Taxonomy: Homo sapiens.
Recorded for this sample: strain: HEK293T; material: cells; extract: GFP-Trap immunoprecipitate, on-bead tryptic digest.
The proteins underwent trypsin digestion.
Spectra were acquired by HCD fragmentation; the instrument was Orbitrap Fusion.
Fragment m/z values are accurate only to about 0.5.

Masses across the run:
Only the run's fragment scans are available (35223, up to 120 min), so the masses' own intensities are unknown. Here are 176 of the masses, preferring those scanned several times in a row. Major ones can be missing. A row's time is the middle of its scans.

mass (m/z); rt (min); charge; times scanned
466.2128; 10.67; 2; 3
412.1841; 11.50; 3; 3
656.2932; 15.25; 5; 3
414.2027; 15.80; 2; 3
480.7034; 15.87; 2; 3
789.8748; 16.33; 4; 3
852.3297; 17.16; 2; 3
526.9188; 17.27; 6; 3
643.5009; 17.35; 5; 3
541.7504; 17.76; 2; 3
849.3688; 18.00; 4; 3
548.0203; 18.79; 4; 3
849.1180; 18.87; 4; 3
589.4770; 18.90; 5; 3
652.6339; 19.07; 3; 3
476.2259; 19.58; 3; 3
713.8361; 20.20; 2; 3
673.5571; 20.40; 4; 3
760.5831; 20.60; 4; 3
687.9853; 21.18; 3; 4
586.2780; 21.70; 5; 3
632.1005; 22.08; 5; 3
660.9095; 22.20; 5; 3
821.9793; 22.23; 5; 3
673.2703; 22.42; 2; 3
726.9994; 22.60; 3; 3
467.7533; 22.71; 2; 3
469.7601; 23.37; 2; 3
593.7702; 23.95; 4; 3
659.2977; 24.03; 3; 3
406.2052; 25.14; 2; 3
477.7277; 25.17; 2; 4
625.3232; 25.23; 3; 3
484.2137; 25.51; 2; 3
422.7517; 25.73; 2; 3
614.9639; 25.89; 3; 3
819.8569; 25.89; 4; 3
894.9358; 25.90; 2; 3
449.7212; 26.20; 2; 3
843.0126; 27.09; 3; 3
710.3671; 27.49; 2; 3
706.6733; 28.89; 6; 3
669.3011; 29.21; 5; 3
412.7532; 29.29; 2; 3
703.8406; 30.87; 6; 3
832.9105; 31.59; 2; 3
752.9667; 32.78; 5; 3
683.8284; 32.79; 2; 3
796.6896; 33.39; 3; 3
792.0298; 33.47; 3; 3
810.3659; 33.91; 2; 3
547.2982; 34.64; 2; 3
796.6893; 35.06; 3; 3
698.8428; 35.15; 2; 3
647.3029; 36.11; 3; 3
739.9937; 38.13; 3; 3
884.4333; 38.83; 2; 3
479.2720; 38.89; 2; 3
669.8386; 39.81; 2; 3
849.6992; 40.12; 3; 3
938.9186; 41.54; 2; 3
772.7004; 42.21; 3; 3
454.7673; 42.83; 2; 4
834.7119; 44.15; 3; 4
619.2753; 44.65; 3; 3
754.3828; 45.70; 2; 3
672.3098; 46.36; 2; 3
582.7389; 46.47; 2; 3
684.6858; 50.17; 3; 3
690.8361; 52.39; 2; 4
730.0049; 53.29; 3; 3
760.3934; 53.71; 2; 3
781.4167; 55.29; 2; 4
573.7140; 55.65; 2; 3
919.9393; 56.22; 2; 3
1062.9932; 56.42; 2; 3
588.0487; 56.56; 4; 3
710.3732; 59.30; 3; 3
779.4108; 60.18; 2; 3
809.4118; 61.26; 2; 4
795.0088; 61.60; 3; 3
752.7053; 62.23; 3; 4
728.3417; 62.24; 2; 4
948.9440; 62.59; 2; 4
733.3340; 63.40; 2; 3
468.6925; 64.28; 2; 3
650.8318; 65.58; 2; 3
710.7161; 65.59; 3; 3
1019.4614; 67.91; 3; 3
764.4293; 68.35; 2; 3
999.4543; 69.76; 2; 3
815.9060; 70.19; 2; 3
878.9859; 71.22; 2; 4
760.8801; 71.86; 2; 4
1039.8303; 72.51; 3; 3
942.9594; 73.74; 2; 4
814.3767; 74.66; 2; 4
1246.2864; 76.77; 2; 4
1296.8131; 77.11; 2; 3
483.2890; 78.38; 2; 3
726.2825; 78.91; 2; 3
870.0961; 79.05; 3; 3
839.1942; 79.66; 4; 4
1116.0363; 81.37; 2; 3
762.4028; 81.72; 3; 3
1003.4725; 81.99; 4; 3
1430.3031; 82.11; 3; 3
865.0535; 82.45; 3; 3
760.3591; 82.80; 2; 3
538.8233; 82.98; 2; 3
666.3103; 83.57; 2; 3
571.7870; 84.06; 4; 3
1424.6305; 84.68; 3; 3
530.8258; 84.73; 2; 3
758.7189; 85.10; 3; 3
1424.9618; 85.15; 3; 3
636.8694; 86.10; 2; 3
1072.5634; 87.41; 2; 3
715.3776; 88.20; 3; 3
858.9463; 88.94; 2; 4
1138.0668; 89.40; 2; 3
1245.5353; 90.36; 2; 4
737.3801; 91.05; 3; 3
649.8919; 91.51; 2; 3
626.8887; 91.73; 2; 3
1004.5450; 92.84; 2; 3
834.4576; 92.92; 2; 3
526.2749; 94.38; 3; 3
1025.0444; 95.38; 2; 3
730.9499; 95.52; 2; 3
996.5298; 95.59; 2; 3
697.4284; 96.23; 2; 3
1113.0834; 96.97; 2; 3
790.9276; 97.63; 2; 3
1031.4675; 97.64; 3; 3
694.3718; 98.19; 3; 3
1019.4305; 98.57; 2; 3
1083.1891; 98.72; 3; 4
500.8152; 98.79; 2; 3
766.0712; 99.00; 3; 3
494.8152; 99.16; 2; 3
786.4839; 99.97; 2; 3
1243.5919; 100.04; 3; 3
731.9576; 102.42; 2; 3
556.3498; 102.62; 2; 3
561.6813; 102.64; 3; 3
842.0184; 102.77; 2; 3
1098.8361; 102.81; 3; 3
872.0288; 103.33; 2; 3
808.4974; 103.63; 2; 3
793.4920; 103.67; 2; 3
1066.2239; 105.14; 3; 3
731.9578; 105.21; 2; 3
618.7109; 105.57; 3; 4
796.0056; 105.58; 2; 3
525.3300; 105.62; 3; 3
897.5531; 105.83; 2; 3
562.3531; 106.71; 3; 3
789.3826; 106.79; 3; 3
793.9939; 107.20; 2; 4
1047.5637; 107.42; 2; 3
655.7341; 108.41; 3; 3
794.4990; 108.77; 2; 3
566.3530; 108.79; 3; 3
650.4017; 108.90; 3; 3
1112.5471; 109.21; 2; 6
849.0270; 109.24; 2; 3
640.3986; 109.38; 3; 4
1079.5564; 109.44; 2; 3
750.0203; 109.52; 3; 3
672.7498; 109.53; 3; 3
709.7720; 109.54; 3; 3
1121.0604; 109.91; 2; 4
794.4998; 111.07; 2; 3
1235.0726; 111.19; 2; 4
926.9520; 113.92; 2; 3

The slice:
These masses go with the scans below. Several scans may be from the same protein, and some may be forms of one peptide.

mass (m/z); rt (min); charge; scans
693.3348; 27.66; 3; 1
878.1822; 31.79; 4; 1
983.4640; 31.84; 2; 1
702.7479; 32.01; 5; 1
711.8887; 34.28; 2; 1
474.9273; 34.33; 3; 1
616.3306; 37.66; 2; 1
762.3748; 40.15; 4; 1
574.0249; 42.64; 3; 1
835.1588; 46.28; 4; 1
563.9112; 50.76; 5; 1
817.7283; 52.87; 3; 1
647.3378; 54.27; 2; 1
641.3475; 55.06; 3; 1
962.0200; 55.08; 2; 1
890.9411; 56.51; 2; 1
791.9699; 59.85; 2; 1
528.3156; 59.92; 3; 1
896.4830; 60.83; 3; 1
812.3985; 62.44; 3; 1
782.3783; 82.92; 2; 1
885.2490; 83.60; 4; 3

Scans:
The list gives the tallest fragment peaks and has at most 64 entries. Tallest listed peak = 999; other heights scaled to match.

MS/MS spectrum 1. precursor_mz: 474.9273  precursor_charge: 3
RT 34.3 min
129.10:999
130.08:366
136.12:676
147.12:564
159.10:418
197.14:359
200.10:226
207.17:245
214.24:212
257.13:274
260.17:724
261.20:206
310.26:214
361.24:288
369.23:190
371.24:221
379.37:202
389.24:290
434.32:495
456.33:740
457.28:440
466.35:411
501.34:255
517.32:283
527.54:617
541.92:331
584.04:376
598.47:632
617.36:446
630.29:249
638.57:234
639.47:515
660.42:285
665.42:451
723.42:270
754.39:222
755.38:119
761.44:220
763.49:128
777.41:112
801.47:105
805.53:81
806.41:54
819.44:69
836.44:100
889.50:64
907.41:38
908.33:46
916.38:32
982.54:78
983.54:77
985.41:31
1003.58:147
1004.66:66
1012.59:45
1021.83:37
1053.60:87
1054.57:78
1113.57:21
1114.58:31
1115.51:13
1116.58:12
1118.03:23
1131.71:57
Best candidate: QKLEM[+15.9949]M[+15.9949]IKELK - 99%
From: Ski-like protein (SKIL, P12757)
Peak assignments: y_1 = 147.12, y_2 = 260.17, y_3 = 389.24, y_4 = 517.32, y_6 = 777.41, y_8 = 1053.60, y_8++ = 527.54, y_9++ = 584.04, b_2 = 257.13, y_3-H2O = 371.24, y_7-NH3 = 907.41, b_7-NH3 = 889.50, y_1-H2O or b_2++ = 129.10

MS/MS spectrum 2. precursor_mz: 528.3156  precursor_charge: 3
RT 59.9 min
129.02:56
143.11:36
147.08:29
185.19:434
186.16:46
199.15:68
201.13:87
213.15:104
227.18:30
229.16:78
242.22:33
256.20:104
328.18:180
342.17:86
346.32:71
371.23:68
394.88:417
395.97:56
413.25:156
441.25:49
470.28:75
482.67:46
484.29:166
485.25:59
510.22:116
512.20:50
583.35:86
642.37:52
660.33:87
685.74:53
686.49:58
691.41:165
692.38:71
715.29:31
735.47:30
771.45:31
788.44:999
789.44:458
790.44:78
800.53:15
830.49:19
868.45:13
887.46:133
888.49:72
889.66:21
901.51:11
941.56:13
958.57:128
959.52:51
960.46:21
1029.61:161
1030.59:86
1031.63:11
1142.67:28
Best candidate: LVDIIAAVPPQYRK - 99%
From: Elongator complex protein 3 (ELP3, Q9H9T3)
Peak assignments: y_1 = 147.08, y_5 = 691.41, y_5++ = 346.32, y_6 = 788.44, y_6++ = 394.88, y_7 = 887.46, y_8 = 958.57, y_9 = 1029.61, y_10 = 1142.67, y_13++ = 735.47, b_2 = 213.15, b_3 = 328.18, b_4 = 441.25, y_1-H2O = 129.02, y_6-NH3 = 771.45, a_2 = 185.19, a_4 = 413.25, y_5 13C = 692.38, y_6 13C = 789.44, y_7 13C = 888.49, y_8 13C = 959.52, y_9 13C = 1030.59

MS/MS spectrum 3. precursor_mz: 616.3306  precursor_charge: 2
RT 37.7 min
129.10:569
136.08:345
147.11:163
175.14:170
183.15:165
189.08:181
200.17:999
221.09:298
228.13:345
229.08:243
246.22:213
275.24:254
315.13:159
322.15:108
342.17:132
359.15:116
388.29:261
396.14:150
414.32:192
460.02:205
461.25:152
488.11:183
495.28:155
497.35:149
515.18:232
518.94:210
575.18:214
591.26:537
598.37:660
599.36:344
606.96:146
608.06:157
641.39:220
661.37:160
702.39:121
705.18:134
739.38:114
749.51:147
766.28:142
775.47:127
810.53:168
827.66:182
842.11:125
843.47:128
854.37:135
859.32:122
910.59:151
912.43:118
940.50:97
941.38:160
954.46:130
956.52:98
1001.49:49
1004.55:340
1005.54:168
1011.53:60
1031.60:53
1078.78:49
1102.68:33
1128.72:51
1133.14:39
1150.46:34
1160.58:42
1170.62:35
Best candidate: NLSVKVPATTSD - 99%
From: Protein Hook homolog 1 (HOOK1, Q9UJC3)
Peak assignments: y_2 = 221.09, y_3 = 322.15, y_6 = 591.26, y_10 = 1004.55, b_2 = 228.13, b_3 = 315.13, b_4 = 414.32, b_6 = 641.39, b_9 = 910.59, b_10 = 1011.53, b_4-H2O = 396.14, a_2 = 200.17, y_10 13C = 1005.54

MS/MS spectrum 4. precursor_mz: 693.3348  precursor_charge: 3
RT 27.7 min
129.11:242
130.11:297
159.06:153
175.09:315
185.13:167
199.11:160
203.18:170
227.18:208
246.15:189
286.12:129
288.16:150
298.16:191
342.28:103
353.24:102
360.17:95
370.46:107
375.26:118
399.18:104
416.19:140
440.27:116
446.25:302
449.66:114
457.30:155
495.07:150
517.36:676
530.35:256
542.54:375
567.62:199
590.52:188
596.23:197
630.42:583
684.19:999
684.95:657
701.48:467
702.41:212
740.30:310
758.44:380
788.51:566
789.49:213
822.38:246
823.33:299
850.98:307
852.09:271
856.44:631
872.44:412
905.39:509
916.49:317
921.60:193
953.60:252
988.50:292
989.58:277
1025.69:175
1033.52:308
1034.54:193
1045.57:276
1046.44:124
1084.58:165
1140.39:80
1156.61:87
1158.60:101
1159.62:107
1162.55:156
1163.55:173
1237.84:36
Best candidate: RQQEESFQEQSALAAEAR - 99%
From: tRNA-splicing endonuclease subunit Sen34 (TSEN34, Q9BSV6)
Peak assignments: y_1 = 175.09, y_2 = 246.15, y_3 = 375.26, y_4 = 446.25, y_5 = 517.36, y_6 = 630.42, y_7 = 701.48, y_8 = 788.51, y_9 = 916.49, y_10 = 1045.57, b_6 = 758.44, b_7 = 905.39, b_8 = 1033.52, b_9 = 1162.55, y_11-NH3 = 1156.61, a_1 = 129.11, y_7 13C = 702.41, y_8 13C = 789.49, b_8 13C = 1034.54, y_10 13C = 1046.44

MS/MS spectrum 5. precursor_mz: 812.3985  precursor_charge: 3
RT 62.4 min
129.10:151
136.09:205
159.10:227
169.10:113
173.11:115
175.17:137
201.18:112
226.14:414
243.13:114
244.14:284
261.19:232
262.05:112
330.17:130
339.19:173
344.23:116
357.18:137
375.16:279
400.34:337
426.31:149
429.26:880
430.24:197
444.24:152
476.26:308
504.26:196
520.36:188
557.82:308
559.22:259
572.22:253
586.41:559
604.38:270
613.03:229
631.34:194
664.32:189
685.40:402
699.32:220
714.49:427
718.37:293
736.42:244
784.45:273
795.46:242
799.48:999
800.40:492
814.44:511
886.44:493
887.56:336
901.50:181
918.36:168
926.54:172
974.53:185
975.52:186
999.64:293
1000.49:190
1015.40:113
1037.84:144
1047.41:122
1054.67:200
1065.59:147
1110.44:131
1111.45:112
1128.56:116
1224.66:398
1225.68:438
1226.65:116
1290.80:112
Best candidate: SSSLEMTPYNTPQLSPATTPANK - 99%
From: GTPase-activating protein and VPS9 domain-containing protein 1 (GAPVD1, Q14C86)
Peak assignments: y_2 = 261.19, y_4 = 429.26, y_6 = 631.34, y_8 = 799.48, y_8++ = 400.34, y_9 = 886.44, y_10 = 999.64, y_12 = 1224.66, y_12++ = 613.03, b_2 = 175.17, b_4 = 375.16, b_5 = 504.26, b_7 = 736.42, b_10 = 1110.44, y_1-H2O = 129.10, y_2-H2O = 243.13, y_7-NH3 = 685.40, b_4-H2O = 357.18, b_7-H2O = 718.37, a_5 = 476.26, b_3-H2O or y_2-NH3 = 244.14, immonium Y = 136.09, y_4 13C = 430.24, y_8 13C = 800.40, y_9 13C = 887.56, y_10 13C = 1000.49, b_10 13C = 1111.45

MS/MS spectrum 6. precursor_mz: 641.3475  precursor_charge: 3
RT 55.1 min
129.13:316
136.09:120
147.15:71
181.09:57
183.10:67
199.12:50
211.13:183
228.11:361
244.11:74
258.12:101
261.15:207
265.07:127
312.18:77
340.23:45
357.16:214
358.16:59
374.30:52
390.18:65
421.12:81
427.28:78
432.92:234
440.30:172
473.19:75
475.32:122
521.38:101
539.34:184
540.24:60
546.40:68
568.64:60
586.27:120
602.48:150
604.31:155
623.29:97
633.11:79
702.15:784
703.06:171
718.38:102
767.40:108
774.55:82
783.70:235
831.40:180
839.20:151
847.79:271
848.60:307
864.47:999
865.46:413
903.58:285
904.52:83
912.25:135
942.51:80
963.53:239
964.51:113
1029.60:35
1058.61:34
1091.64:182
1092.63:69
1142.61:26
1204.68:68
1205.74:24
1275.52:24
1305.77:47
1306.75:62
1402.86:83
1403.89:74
Best candidate: VQEYPTLKVPYETLNK - 99%
From: E3 ubiquitin-protein transferase MAEA (MAEA, Q7L5Y9)
Peak assignments: y_1 = 147.15, y_2 = 261.15, y_3 = 374.30, y_4 = 475.32, y_5 = 604.31, y_6 = 767.40, y_7 = 864.47, y_7++ = 432.92, y_8 = 963.53, y_9 = 1091.64, y_9++ = 546.40, y_10 = 1204.68, y_11 = 1305.77, y_12 = 1402.86, y_12++ = 702.15, y_13++ = 783.70, y_14++ = 847.79, y_15++ = 912.25, b_2 = 228.11, b_3 = 357.16, b_6 = 718.38, b_9 = 1058.61, y_1-H2O = 129.13, y_2-NH3 = 244.11, y_5-H2O = 586.27, y_8-H2O++ = 473.19, b_2-NH3 = 211.13, b_3-NH3 = 340.23, b_8-NH3 = 942.51, b_7 or b_14++ = 831.40, immonium Y = 136.09, b_3 13C = 358.16, y_7 13C = 865.46, y_8 13C = 964.51, y_9 13C = 1092.63, y_10 13C = 1205.74, y_12 13C = 1403.89

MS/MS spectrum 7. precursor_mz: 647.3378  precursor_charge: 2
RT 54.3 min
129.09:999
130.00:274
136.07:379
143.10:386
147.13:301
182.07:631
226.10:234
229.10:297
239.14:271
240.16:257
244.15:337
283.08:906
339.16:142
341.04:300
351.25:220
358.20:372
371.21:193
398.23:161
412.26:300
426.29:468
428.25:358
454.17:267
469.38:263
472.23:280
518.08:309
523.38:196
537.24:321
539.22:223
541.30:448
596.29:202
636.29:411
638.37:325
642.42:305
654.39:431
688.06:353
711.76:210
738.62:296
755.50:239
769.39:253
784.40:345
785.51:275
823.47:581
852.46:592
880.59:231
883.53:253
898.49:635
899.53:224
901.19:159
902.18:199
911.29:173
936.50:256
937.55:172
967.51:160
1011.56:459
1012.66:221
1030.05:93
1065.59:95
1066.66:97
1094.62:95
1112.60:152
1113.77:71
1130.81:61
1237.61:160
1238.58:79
Best candidate: GGNELGLKEITY - 99%
From: Leucine carboxyl methyltransferase 1 (LCMT1, Q9UIC8)
Peak assignments: y_1 = 182.07, y_2 = 283.08, y_7 = 823.47, y_7++ = 412.26, y_8 = 936.50, y_9 = 1065.59, b_3 = 229.10, b_4 = 358.20, b_8 = 769.39, b_9 = 898.49, b_10 = 1011.56, b_11 = 1112.60, b_4-NH3 = 341.04, b_5-NH3 = 454.17, b_11-H2O = 1094.62, precursor-H2O++ = 638.37, immonium Y = 136.07, b_9 13C = 899.53, y_8 13C = 937.55, b_10 13C = 1012.66, b_11 13C = 1113.77

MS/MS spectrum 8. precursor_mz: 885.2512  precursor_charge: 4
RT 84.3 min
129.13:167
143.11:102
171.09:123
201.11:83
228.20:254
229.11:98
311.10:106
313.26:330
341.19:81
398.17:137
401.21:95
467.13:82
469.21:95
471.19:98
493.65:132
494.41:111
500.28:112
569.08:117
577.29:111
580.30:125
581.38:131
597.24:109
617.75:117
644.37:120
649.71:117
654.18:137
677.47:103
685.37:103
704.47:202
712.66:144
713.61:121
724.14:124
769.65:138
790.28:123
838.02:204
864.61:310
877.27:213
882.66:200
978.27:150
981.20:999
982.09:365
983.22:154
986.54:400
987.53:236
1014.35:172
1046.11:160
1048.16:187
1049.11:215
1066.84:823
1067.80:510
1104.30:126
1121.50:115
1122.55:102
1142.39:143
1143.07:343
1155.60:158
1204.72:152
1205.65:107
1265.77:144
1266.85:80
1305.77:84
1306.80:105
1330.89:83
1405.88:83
Best candidate: IGGIGTVPVGRVETGVLKPGM[+15.9949]VVTFAPVNVTTEVK - 35%
From: Elongation factor 1-alpha 1 (EEF1A1, P68104) (or a close relative), if the peptide is right
Peak assignments: y_5 = 577.29, y_7 = 790.28, y_9 = 986.54, y_11 = 1204.72, y_12 = 1305.77, y_28+++ = 981.20, y_31+++ = 1066.84, b_2 = 171.09, b_3 = 228.20, b_4 = 341.19, b_5 = 398.17, y_1-H2O = 129.13, b_7-H2O = 580.30, b_8-H2O = 677.47, a_2 = 143.11, a_4 = 313.26, y_9 13C = 987.53, y_11 13C = 1205.65

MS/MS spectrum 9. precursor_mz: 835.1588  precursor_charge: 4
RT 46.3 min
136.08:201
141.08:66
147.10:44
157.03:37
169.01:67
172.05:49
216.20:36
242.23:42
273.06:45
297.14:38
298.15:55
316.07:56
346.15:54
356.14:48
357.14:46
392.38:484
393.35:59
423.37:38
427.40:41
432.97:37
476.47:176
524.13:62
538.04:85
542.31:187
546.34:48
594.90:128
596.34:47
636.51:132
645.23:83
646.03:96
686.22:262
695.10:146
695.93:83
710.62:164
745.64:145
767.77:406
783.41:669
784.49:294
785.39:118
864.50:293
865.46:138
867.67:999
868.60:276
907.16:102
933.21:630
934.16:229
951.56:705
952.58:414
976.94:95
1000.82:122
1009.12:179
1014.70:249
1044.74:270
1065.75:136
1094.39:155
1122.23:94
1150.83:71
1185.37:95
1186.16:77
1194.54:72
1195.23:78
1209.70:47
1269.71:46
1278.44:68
Best candidate: SRPEAVSHPLNTVTEDMYTNGSPAPGSPAQVK - 99%
From: 55 kDa erythrocyte membrane protein (MPP1, Q00013)
Peak assignments: y_1 = 147.10, y_5 = 542.31, y_7 = 686.22, y_8 = 783.41, y_8++ = 392.38, y_10 = 951.56, y_10++ = 476.47, y_13 = 1209.70, b_8 = 864.50, b_8++ = 432.97, b_10++ = 538.04, b_11++ = 594.90, b_12++ = 645.23, b_13++ = 695.10, b_14++ = 745.64, b_16++ = 867.67, b_18++ = 1014.70, b_19+++ = 710.62, b_20++ = 1122.23, b_21++ = 1150.83, b_21+++ = 767.77, y_3-H2O = 356.14, a_2 = 216.20, b_17++ or y_27+++ = 933.21, b_22-H2O++ or b_22-NH3++ = 1185.37, immonium Y = 136.08, y_8 13C = 784.49, b_8 13C = 865.46, y_10 13C = 952.58

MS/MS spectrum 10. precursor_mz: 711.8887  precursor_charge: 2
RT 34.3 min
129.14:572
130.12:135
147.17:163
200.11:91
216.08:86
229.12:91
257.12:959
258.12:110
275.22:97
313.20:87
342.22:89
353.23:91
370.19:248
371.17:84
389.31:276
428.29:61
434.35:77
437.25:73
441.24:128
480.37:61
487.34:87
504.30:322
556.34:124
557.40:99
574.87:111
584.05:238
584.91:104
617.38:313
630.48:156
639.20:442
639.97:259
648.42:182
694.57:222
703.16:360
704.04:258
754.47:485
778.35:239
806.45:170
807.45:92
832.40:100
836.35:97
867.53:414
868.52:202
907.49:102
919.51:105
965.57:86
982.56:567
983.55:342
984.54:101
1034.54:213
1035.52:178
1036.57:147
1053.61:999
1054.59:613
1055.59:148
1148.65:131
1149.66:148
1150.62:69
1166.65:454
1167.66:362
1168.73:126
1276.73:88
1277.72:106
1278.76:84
The same neutral mass as scan 1, at another charge and at about the same time. Recurring here: that scan's b_2, y_1, y_3, y_8 and y_9++.
Best candidate: QKLEM[+15.9949]M[+15.9949]IKELK - 95%
From: Ski-like protein (SKIL, P12757)
Peak assignments: y_1 = 147.17, y_3 = 389.31, y_5 = 630.48, y_8 = 1053.61, y_9 = 1166.65, y_9++ = 584.05, b_2 = 257.12, b_3 = 370.19, b_8 = 1034.54, b_10 = 1276.73, y_1-H2O = 129.14, y_7-NH3 = 907.49, y_9-H2O = 1148.65, y_9-NH3 = 1149.66, y_10-NH3 = 1277.72, b_3-NH3 = 353.23, a_2 = 229.12, a_3 = 342.22, b_10++ or y_10-H2O++ = 639.20, precursor-H2O++ = 703.16, b_3 13C = 371.17, b_8 13C = 1035.52, y_8 13C = 1054.59, y_9-NH3 13C = 1150.62, y_9 13C = 1167.66, y_10-NH3 13C = 1278.76

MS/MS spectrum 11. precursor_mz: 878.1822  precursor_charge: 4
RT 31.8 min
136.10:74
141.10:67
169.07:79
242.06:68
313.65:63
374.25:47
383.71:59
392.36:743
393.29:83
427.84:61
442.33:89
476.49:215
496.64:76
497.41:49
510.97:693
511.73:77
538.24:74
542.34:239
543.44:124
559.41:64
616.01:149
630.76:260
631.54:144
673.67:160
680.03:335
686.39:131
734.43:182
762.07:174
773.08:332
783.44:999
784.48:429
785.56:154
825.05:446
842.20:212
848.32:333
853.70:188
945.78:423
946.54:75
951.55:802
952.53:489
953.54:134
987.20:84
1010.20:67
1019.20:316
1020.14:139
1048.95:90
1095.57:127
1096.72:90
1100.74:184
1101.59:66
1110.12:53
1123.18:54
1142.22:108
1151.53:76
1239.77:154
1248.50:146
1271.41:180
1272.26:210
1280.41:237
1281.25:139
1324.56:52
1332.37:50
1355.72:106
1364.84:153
Compared with scan 9, this peptide measures about 172.09 Da heavier. The peaks in common include scan 9's y_5, y_7, y_8, y_8++, y_10 and y_10++. Moved by the same mass, divided by the ion's charge: scan 9's b_18++ to 1100.74 (b_19++ here), b_21+++ to 825.05 (b_22+++ here).
Best candidate: RSRPEAVSHPLNTVTEDM[+15.9949]YTNGSPAPGSPAQVK - 99%
From: 55 kDa erythrocyte membrane protein (MPP1, Q00013)
Peak assignments: y_3 = 374.25, y_5 = 542.34, y_7 = 686.39, y_8 = 783.44, y_8++ = 392.36, y_9++ = 427.84, y_10 = 951.55, y_10++ = 476.49, y_12 = 1095.57, b_5++ = 313.65, b_8++ = 442.33, b_9++ = 510.97, b_10++ = 559.41, b_11++ = 616.01, b_14++ = 773.08, b_17++ = 945.78, b_17+++ = 630.76, b_18++ = 1019.20, b_18+++ = 680.03, b_19++ = 1100.74, b_19+++ = 734.43, b_20++ = 1151.53, b_22+++ = 825.05, b_23++ = 1280.41, b_18-H2O++ = 1010.20, b_20-H2O++ = 1142.22, immonium Y = 136.10, y_8 13C = 784.48, y_10 13C = 952.53, y_12 13C = 1096.72

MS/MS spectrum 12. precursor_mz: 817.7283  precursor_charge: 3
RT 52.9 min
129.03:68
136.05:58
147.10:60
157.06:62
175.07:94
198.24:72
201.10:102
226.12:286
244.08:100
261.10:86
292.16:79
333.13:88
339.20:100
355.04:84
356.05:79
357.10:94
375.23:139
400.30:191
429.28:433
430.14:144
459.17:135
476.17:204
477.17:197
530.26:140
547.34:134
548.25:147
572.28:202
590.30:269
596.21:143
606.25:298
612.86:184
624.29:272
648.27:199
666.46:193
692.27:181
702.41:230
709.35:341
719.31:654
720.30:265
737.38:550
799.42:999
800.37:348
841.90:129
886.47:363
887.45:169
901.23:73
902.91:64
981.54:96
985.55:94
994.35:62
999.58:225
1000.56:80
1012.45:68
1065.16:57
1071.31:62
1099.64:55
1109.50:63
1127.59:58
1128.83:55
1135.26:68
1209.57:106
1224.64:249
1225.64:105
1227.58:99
Against scan 5, this peptide measures about 15.99 Da heavier. The peaks in common include that scan's y_2, y_4, y_8, y_8++, y_9, y_10, y_12 and y_12++.
Best candidate: SSSLEM[+15.9949]TPYNTPQLSPATTPANK - 99%
From: GTPase-activating protein and VPS9 domain-containing protein 1 (GAPVD1, Q14C86)
Peak assignments: y_2 = 261.10, y_4 = 429.28, y_5 = 530.26, y_7 = 702.41, y_8 = 799.42, y_8++ = 400.30, y_9 = 886.47, y_10 = 999.58, y_11 = 1127.59, y_12 = 1224.64, y_12++ = 612.86, y_17++ = 901.23, b_2 = 175.07, b_4 = 375.23, b_9 = 1012.45, b_11 = 1227.58, y_1-H2O = 129.03, y_10-H2O = 981.54, b_2-H2O = 157.06, b_4-H2O = 357.10, b_9-H2O = 994.35, b_10-NH3 = 1109.50, b_11-H2O = 1209.57, b_3-H2O or y_2-NH3 = 244.08, immonium Y = 136.05, y_4 13C = 430.14, y_8 13C = 800.37, y_9 13C = 887.45, y_10 13C = 1000.56, y_12 13C = 1225.64

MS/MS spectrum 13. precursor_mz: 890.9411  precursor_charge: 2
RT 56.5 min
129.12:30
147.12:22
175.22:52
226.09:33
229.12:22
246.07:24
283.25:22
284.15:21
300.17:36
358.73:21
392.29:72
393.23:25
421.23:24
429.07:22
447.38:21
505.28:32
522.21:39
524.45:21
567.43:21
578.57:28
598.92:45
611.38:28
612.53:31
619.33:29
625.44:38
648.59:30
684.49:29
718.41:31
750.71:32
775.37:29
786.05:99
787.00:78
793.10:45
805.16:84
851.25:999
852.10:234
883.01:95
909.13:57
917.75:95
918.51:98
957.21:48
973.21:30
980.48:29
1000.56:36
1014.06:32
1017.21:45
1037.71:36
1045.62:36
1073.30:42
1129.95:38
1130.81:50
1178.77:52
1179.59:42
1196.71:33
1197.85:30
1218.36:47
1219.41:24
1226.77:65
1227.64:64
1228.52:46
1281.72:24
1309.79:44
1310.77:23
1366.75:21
Best candidate: no reliable match

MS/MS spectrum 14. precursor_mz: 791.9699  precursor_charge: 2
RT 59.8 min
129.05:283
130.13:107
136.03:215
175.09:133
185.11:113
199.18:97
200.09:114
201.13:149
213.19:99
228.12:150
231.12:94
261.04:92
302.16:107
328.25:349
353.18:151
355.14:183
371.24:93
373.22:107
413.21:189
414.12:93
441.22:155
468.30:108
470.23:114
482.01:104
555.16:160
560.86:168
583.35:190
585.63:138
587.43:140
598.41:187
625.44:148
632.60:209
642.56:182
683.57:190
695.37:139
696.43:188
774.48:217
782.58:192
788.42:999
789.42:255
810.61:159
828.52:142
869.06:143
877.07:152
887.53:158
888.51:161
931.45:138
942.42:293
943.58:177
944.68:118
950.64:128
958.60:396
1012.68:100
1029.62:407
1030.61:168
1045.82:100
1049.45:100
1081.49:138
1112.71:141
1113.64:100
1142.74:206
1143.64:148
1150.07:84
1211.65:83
The same neutral mass as scan 2, in a different charge state and at about the same time. Recurring here: scan 2's b_2, b_3, b_4, y_6, y_7, y_8, y_9 and y_10.
Best candidate: LVDIIAAVPPQYRK - 99%
From: Elongator complex protein 3 (ELP3, Q9H9T3)
Peak assignments: y_6 = 788.42, y_7 = 887.53, y_8 = 958.60, y_9 = 1029.62, y_10 = 1142.74, b_2 = 213.19, b_3 = 328.25, b_4 = 441.22, b_6 = 625.44, b_7 = 696.43, y_1-H2O = 129.05, a_2 = 185.11, immonium Y = 136.03, y_6 13C = 789.42, y_9 13C = 1030.61, y_10 13C = 1143.64

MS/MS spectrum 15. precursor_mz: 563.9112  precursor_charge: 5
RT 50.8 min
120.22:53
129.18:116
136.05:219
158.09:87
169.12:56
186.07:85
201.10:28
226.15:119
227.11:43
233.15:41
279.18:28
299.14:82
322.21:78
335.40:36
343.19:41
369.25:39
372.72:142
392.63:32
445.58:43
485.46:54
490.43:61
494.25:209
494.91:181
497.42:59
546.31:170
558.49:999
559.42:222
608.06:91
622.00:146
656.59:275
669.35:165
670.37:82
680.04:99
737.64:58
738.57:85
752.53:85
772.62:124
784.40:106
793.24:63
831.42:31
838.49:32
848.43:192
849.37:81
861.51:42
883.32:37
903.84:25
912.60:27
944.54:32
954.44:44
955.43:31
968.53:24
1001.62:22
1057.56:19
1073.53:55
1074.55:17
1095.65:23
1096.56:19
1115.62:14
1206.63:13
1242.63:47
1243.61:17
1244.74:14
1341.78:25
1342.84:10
Best candidate: NALLSQNPEKFVYPVPYTTRPPRK - 99%
From: 55 kDa erythrocyte membrane protein (MPP1, Q00013)
Peak assignments: y_4 = 497.42, y_9 = 1115.62, y_9++ = 558.49, y_10++ = 608.06, y_11++ = 656.59, b_2 = 186.07, b_3 = 299.14, b_10 = 1095.65, b_11 = 1242.63, b_11++ = 622.00, b_12 = 1341.78, y_1-H2O = 129.18, y_8-NH3 = 1001.62, b_2-NH3 = 169.12, a_2 = 158.09, immonium F = 120.22, immonium Y = 136.05, b_10 13C = 1096.56, b_11 13C = 1243.61, b_12 13C = 1342.84

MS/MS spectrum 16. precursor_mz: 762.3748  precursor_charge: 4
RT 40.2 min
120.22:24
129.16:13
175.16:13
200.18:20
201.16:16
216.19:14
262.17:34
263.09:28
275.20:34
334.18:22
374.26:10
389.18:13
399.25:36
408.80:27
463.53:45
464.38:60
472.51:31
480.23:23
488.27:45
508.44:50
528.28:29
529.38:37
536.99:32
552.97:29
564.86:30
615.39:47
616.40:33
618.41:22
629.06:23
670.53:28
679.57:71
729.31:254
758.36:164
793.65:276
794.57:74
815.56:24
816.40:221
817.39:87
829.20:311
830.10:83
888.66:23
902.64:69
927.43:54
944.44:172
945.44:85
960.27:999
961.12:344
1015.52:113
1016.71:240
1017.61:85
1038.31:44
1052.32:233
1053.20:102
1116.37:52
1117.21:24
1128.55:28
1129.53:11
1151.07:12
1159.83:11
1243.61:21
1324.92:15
Best candidate: RFQELQRNPSTVEAFDLAQSNSEHSR - 99%
From: Phosphoribosylformylglycinamidine synthase (PFAS, O15067)
Peak assignments: y_1 = 175.16, y_2 = 262.17, y_3 = 399.25, y_4 = 528.28, y_5 = 615.39, y_6 = 729.31, y_7 = 816.40, y_7++ = 408.80, y_8 = 944.44, y_9 = 1015.52, y_9++ = 508.44, y_10 = 1128.55, y_10++ = 564.86, b_8++ = 536.99, b_10++ = 629.06, b_11++ = 679.57, b_13++ = 793.65, b_14++ = 829.20, b_15++ = 902.64, b_16++ = 960.27, b_17++ = 1016.71, b_18++ = 1052.32, b_19++ = 1116.37, y_8-NH3 = 927.43, a_1 = 129.16, immonium F = 120.22, y_7 13C = 817.39, y_8 13C = 945.44, y_10 13C = 1129.53

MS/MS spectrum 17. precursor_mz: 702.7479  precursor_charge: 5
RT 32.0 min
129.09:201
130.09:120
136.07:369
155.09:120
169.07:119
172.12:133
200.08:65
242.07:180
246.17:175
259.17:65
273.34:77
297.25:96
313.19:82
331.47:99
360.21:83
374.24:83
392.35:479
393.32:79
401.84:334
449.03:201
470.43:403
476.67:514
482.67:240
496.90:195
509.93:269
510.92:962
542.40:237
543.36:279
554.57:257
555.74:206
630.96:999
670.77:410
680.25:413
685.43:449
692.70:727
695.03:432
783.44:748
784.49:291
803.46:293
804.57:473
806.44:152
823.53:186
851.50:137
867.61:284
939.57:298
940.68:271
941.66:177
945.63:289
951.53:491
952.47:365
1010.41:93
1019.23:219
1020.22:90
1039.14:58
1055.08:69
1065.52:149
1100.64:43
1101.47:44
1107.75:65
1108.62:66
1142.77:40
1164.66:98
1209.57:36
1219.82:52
The same neutral mass as scan 11, in a different charge state and at about the same time. The peaks in common include scan 11's b_17++, b_17+++, b_18++, y_3, y_5, y_8, y_8++ and y_10.
Best candidate: RSRPEAVSHPLNTVTEDM[+15.9949]YTNGSPAPGSPAQVK - 99%
From: 55 kDa erythrocyte membrane protein (MPP1, Q00013)
Peak assignments: y_2 = 246.17, y_3 = 374.24, y_5 = 542.40, y_8 = 783.44, y_8++ = 392.35, y_10 = 951.53, y_13 = 1209.57, b_9++ = 510.92, b_15++ = 823.53, b_17++ = 945.63, b_17+++ = 630.96, b_18++ = 1019.23, a_1 or y_1-H2O = 129.09, immonium Y = 136.07, y_8 13C = 784.49, y_10 13C = 952.47

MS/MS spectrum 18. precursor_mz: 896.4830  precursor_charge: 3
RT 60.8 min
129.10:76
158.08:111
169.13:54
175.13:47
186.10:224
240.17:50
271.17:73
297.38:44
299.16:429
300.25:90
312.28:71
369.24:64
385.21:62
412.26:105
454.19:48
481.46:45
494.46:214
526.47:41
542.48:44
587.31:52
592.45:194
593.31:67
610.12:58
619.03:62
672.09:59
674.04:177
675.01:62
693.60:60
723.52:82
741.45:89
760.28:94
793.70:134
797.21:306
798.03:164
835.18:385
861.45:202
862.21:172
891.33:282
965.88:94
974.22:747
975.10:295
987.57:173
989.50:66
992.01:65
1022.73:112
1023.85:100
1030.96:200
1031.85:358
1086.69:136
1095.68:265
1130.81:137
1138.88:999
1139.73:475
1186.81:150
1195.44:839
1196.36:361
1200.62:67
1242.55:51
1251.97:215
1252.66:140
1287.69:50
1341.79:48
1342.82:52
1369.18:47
Against scan 15, this peptide measures about 128.09 Da lighter. The peaks in common include scan 15's b_2, b_3, b_10 and b_12. Shifted by that mass, divided by the ion's charge: that scan's y_4 to 369.24 (y_3 here), y_9 to 987.57 (y_8 here), y_9++ to 494.46 (y_8++ here), y_11++ to 592.45 (y_10++ here).
Best candidate: NALLSQNPEKFVYPVPYTTRPPR - 99%
From: 55 kDa erythrocyte membrane protein (MPP1, Q00013)
Peak assignments: y_1 = 175.13, y_3 = 369.24, y_8 = 987.57, y_8++ = 494.46, y_9 = 1086.69, y_10++ = 592.45, y_11++ = 674.04, y_12++ = 723.52, y_13++ = 797.21, y_14++ = 861.45, y_16++ = 974.22, y_17++ = 1030.96, y_19++ = 1138.88, y_20++ = 1195.44, y_21++ = 1251.97, y_21+++ = 835.18, b_2 = 186.10, b_3 = 299.16, b_4 = 412.26, b_7 = 741.45, b_10 = 1095.68, b_12 = 1341.79, b_18++ = 1031.85, b_2-NH3 = 169.13, a_3 = 271.17, a_2 or y_1-NH3 = 158.08, b_18-H2O++ or y_17-NH3++ = 1022.73

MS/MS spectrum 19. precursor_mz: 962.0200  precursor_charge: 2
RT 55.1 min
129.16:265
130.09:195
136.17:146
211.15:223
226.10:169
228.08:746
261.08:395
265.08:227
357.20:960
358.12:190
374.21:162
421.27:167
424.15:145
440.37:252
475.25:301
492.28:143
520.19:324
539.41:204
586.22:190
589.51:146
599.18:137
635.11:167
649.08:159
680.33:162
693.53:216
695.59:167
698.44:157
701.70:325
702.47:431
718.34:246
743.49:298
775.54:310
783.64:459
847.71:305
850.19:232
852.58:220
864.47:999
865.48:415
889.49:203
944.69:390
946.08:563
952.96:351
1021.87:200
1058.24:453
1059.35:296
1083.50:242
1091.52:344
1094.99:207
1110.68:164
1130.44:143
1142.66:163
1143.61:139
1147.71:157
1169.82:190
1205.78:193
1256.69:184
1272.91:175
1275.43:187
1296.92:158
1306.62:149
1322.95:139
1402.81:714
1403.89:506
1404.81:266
Best candidate: VQEYPTLKVPYETLNK with an M+1 precursor - 99%
From: E3 ubiquitin-protein transferase MAEA (MAEA, Q7L5Y9)
Peak assignments: y_2 = 261.08, y_3 = 374.21, y_4 = 475.25, y_7 = 864.47, y_9 = 1091.52, y_12 = 1402.81, y_12++ = 701.70, y_13++ = 783.64, b_2 = 228.08, b_3 = 357.20, b_4 = 520.19, b_6 = 718.34, y_1-H2O = 129.16, y_5-H2O = 586.22, b_2-NH3 = 211.15, b_5-H2O = 599.18, a_4 = 492.28, precursor-H2O++ = 952.96, immonium Y = 136.17, b_3 13C = 358.12, y_7 13C = 865.48, y_12 13C = 1403.89

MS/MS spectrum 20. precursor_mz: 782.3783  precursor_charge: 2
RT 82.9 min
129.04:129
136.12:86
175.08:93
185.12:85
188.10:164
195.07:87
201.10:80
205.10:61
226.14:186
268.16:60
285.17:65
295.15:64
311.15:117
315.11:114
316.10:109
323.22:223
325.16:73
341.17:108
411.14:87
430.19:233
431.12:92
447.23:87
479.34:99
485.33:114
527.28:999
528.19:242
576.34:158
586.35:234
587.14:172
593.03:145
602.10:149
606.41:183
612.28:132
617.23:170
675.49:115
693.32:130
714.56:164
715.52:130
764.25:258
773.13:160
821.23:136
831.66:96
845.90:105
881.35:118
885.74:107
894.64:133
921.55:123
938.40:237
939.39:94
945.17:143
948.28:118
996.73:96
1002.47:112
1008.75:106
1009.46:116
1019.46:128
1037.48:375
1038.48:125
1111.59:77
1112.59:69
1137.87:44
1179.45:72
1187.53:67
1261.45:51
Best candidate: APGTPTYSYVPPQW - 90%
From: Myelin-associated neurite-outgrowth inhibitor (FAM168B, A1KXE4)
Peak assignments: y_1 = 205.10, y_3 = 430.19, y_4 = 527.28, b_3 = 226.14, b_9 = 938.40, b_10 = 1037.48, y_1-NH3 = 188.10, y_2-H2O = 315.11, b_10-H2O = 1019.46, a_10 = 1009.46, immonium Y = 136.12, y_3 13C = 431.12, y_4 13C = 528.19, b_9 13C = 939.39, b_10 13C = 1038.48

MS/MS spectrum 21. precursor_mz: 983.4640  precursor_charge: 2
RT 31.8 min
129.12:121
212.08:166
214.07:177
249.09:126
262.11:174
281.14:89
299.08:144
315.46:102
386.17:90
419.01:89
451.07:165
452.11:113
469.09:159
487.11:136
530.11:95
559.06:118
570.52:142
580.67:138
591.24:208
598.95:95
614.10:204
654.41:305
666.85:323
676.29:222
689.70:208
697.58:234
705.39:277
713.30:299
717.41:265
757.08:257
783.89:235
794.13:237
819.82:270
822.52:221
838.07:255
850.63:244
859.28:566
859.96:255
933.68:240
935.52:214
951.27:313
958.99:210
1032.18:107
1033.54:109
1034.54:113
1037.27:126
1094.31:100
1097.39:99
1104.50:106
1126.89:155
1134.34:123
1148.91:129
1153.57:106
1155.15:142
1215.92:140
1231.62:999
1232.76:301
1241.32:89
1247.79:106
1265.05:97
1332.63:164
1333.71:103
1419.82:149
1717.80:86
Best candidate: TM[+15.9949]PNSSTPTSQINTIDSR - 99%
From: DNA topoisomerase 2-binding protein 1 (TOPBP1, Q92547)
Peak assignments: y_2 = 262.11, y_5 = 591.24, y_6 = 705.39, y_9 = 1033.54, y_10 = 1134.34, y_11 = 1231.62, y_12 = 1332.63, y_12++ = 666.85, y_13 = 1419.82, y_16 = 1717.80, y_16++ = 859.28, b_2 = 249.09, b_5-NH3 = 530.11, b_7-H2O = 717.41, y_11 13C = 1232.76, y_12 13C = 1333.71

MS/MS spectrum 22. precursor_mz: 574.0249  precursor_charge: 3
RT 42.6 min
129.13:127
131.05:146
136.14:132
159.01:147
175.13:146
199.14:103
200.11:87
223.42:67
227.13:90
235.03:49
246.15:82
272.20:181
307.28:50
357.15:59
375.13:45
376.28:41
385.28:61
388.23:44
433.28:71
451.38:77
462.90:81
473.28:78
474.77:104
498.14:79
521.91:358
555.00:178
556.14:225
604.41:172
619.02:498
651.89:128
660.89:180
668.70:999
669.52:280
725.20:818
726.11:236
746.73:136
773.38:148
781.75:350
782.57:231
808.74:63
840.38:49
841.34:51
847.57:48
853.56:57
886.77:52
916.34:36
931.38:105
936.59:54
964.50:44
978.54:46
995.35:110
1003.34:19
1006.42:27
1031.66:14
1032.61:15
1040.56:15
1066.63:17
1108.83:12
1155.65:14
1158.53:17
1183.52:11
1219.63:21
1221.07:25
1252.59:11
Best candidate: SALLVQLATARPRPVK - 99%
From: tRNA-splicing endonuclease subunit Sen34 (TSEN34, Q9BSV6)
Peak assignments: y_2 = 246.15, y_8++ = 462.90, y_9 = 995.35, y_9++ = 498.14, y_10++ = 555.00, y_11++ = 619.02, y_12++ = 668.70, y_14++ = 781.75, b_2 = 159.01, b_3 = 272.20, b_4 = 385.28, y_9-NH3 = 978.54, y_11-NH3 = 1219.63, a_2 = 131.05, a_4 = 357.15, b_7 or y_13++ = 725.20

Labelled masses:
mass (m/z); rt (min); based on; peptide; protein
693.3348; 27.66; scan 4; RQQEESFQEQSALAAEAR; TSEN34
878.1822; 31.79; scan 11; RSRPEAVSHPLNTVTEDM[+15.9949]YTNGSPAPGSPAQVK; MPP1
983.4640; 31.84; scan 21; TM[+15.9949]PNSSTPTSQINTIDSR; TOPBP1
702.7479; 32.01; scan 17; RSRPEAVSHPLNTVTEDM[+15.9949]YTNGSPAPGSPAQVK; MPP1
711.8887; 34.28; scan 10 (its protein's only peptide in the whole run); QKLEM[+15.9949]M[+15.9949]IKELK; SKIL (rests on one peptide)
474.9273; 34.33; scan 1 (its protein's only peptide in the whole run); QKLEM[+15.9949]M[+15.9949]IKELK; SKIL (rests on one peptide)
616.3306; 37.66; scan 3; NLSVKVPATTSD; HOOK1
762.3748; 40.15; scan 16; RFQELQRNPSTVEAFDLAQSNSEHSR; PFAS
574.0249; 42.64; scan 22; SALLVQLATARPRPVK; TSEN34
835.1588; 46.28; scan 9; SRPEAVSHPLNTVTEDMYTNGSPAPGSPAQVK; MPP1
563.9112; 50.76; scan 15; NALLSQNPEKFVYPVPYTTRPPRK; MPP1
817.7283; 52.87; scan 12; SSSLEM[+15.9949]TPYNTPQLSPATTPANK; GAPVD1
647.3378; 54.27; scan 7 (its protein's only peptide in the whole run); GGNELGLKEITY; LCMT1 (rests on one peptide)
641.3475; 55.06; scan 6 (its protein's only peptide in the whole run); VQEYPTLKVPYETLNK; MAEA (rests on one peptide)
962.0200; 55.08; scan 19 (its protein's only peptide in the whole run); VQEYPTLKVPYETLNK with an M+1 precursor; MAEA (rests on one peptide)
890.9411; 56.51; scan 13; not assigned; -
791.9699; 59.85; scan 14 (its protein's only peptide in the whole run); LVDIIAAVPPQYRK; ELP3 (rests on one peptide)
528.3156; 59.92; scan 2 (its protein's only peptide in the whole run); LVDIIAAVPPQYRK; ELP3 (rests on one peptide)
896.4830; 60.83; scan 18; NALLSQNPEKFVYPVPYTTRPPR; MPP1
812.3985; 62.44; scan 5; SSSLEMTPYNTPQLSPATTPANK; GAPVD1
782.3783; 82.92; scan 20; APGTPTYSYVPPQW; FAM168B
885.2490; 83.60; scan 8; IGGIGTVPVGRVETGVLKPGM[+15.9949]VVTFAPVNVTTEVK (only a guess); EEF1A1 (or a close relative), if the peptide is right

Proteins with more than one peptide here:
- Scans 4 and 22: 2 peptides of tRNA-splicing endonuclease subunit Sen34 (TSEN34, Q9BSV6). These scans cover residues 88-105 and 181-196 of its 310 residues.
- Scans 9, 11, 15, 17 and 18: 4 peptides of 55 kDa erythrocyte membrane protein (MPP1, Q00013). These scans cover residues 30-62 and 300-323 of its 466 residues.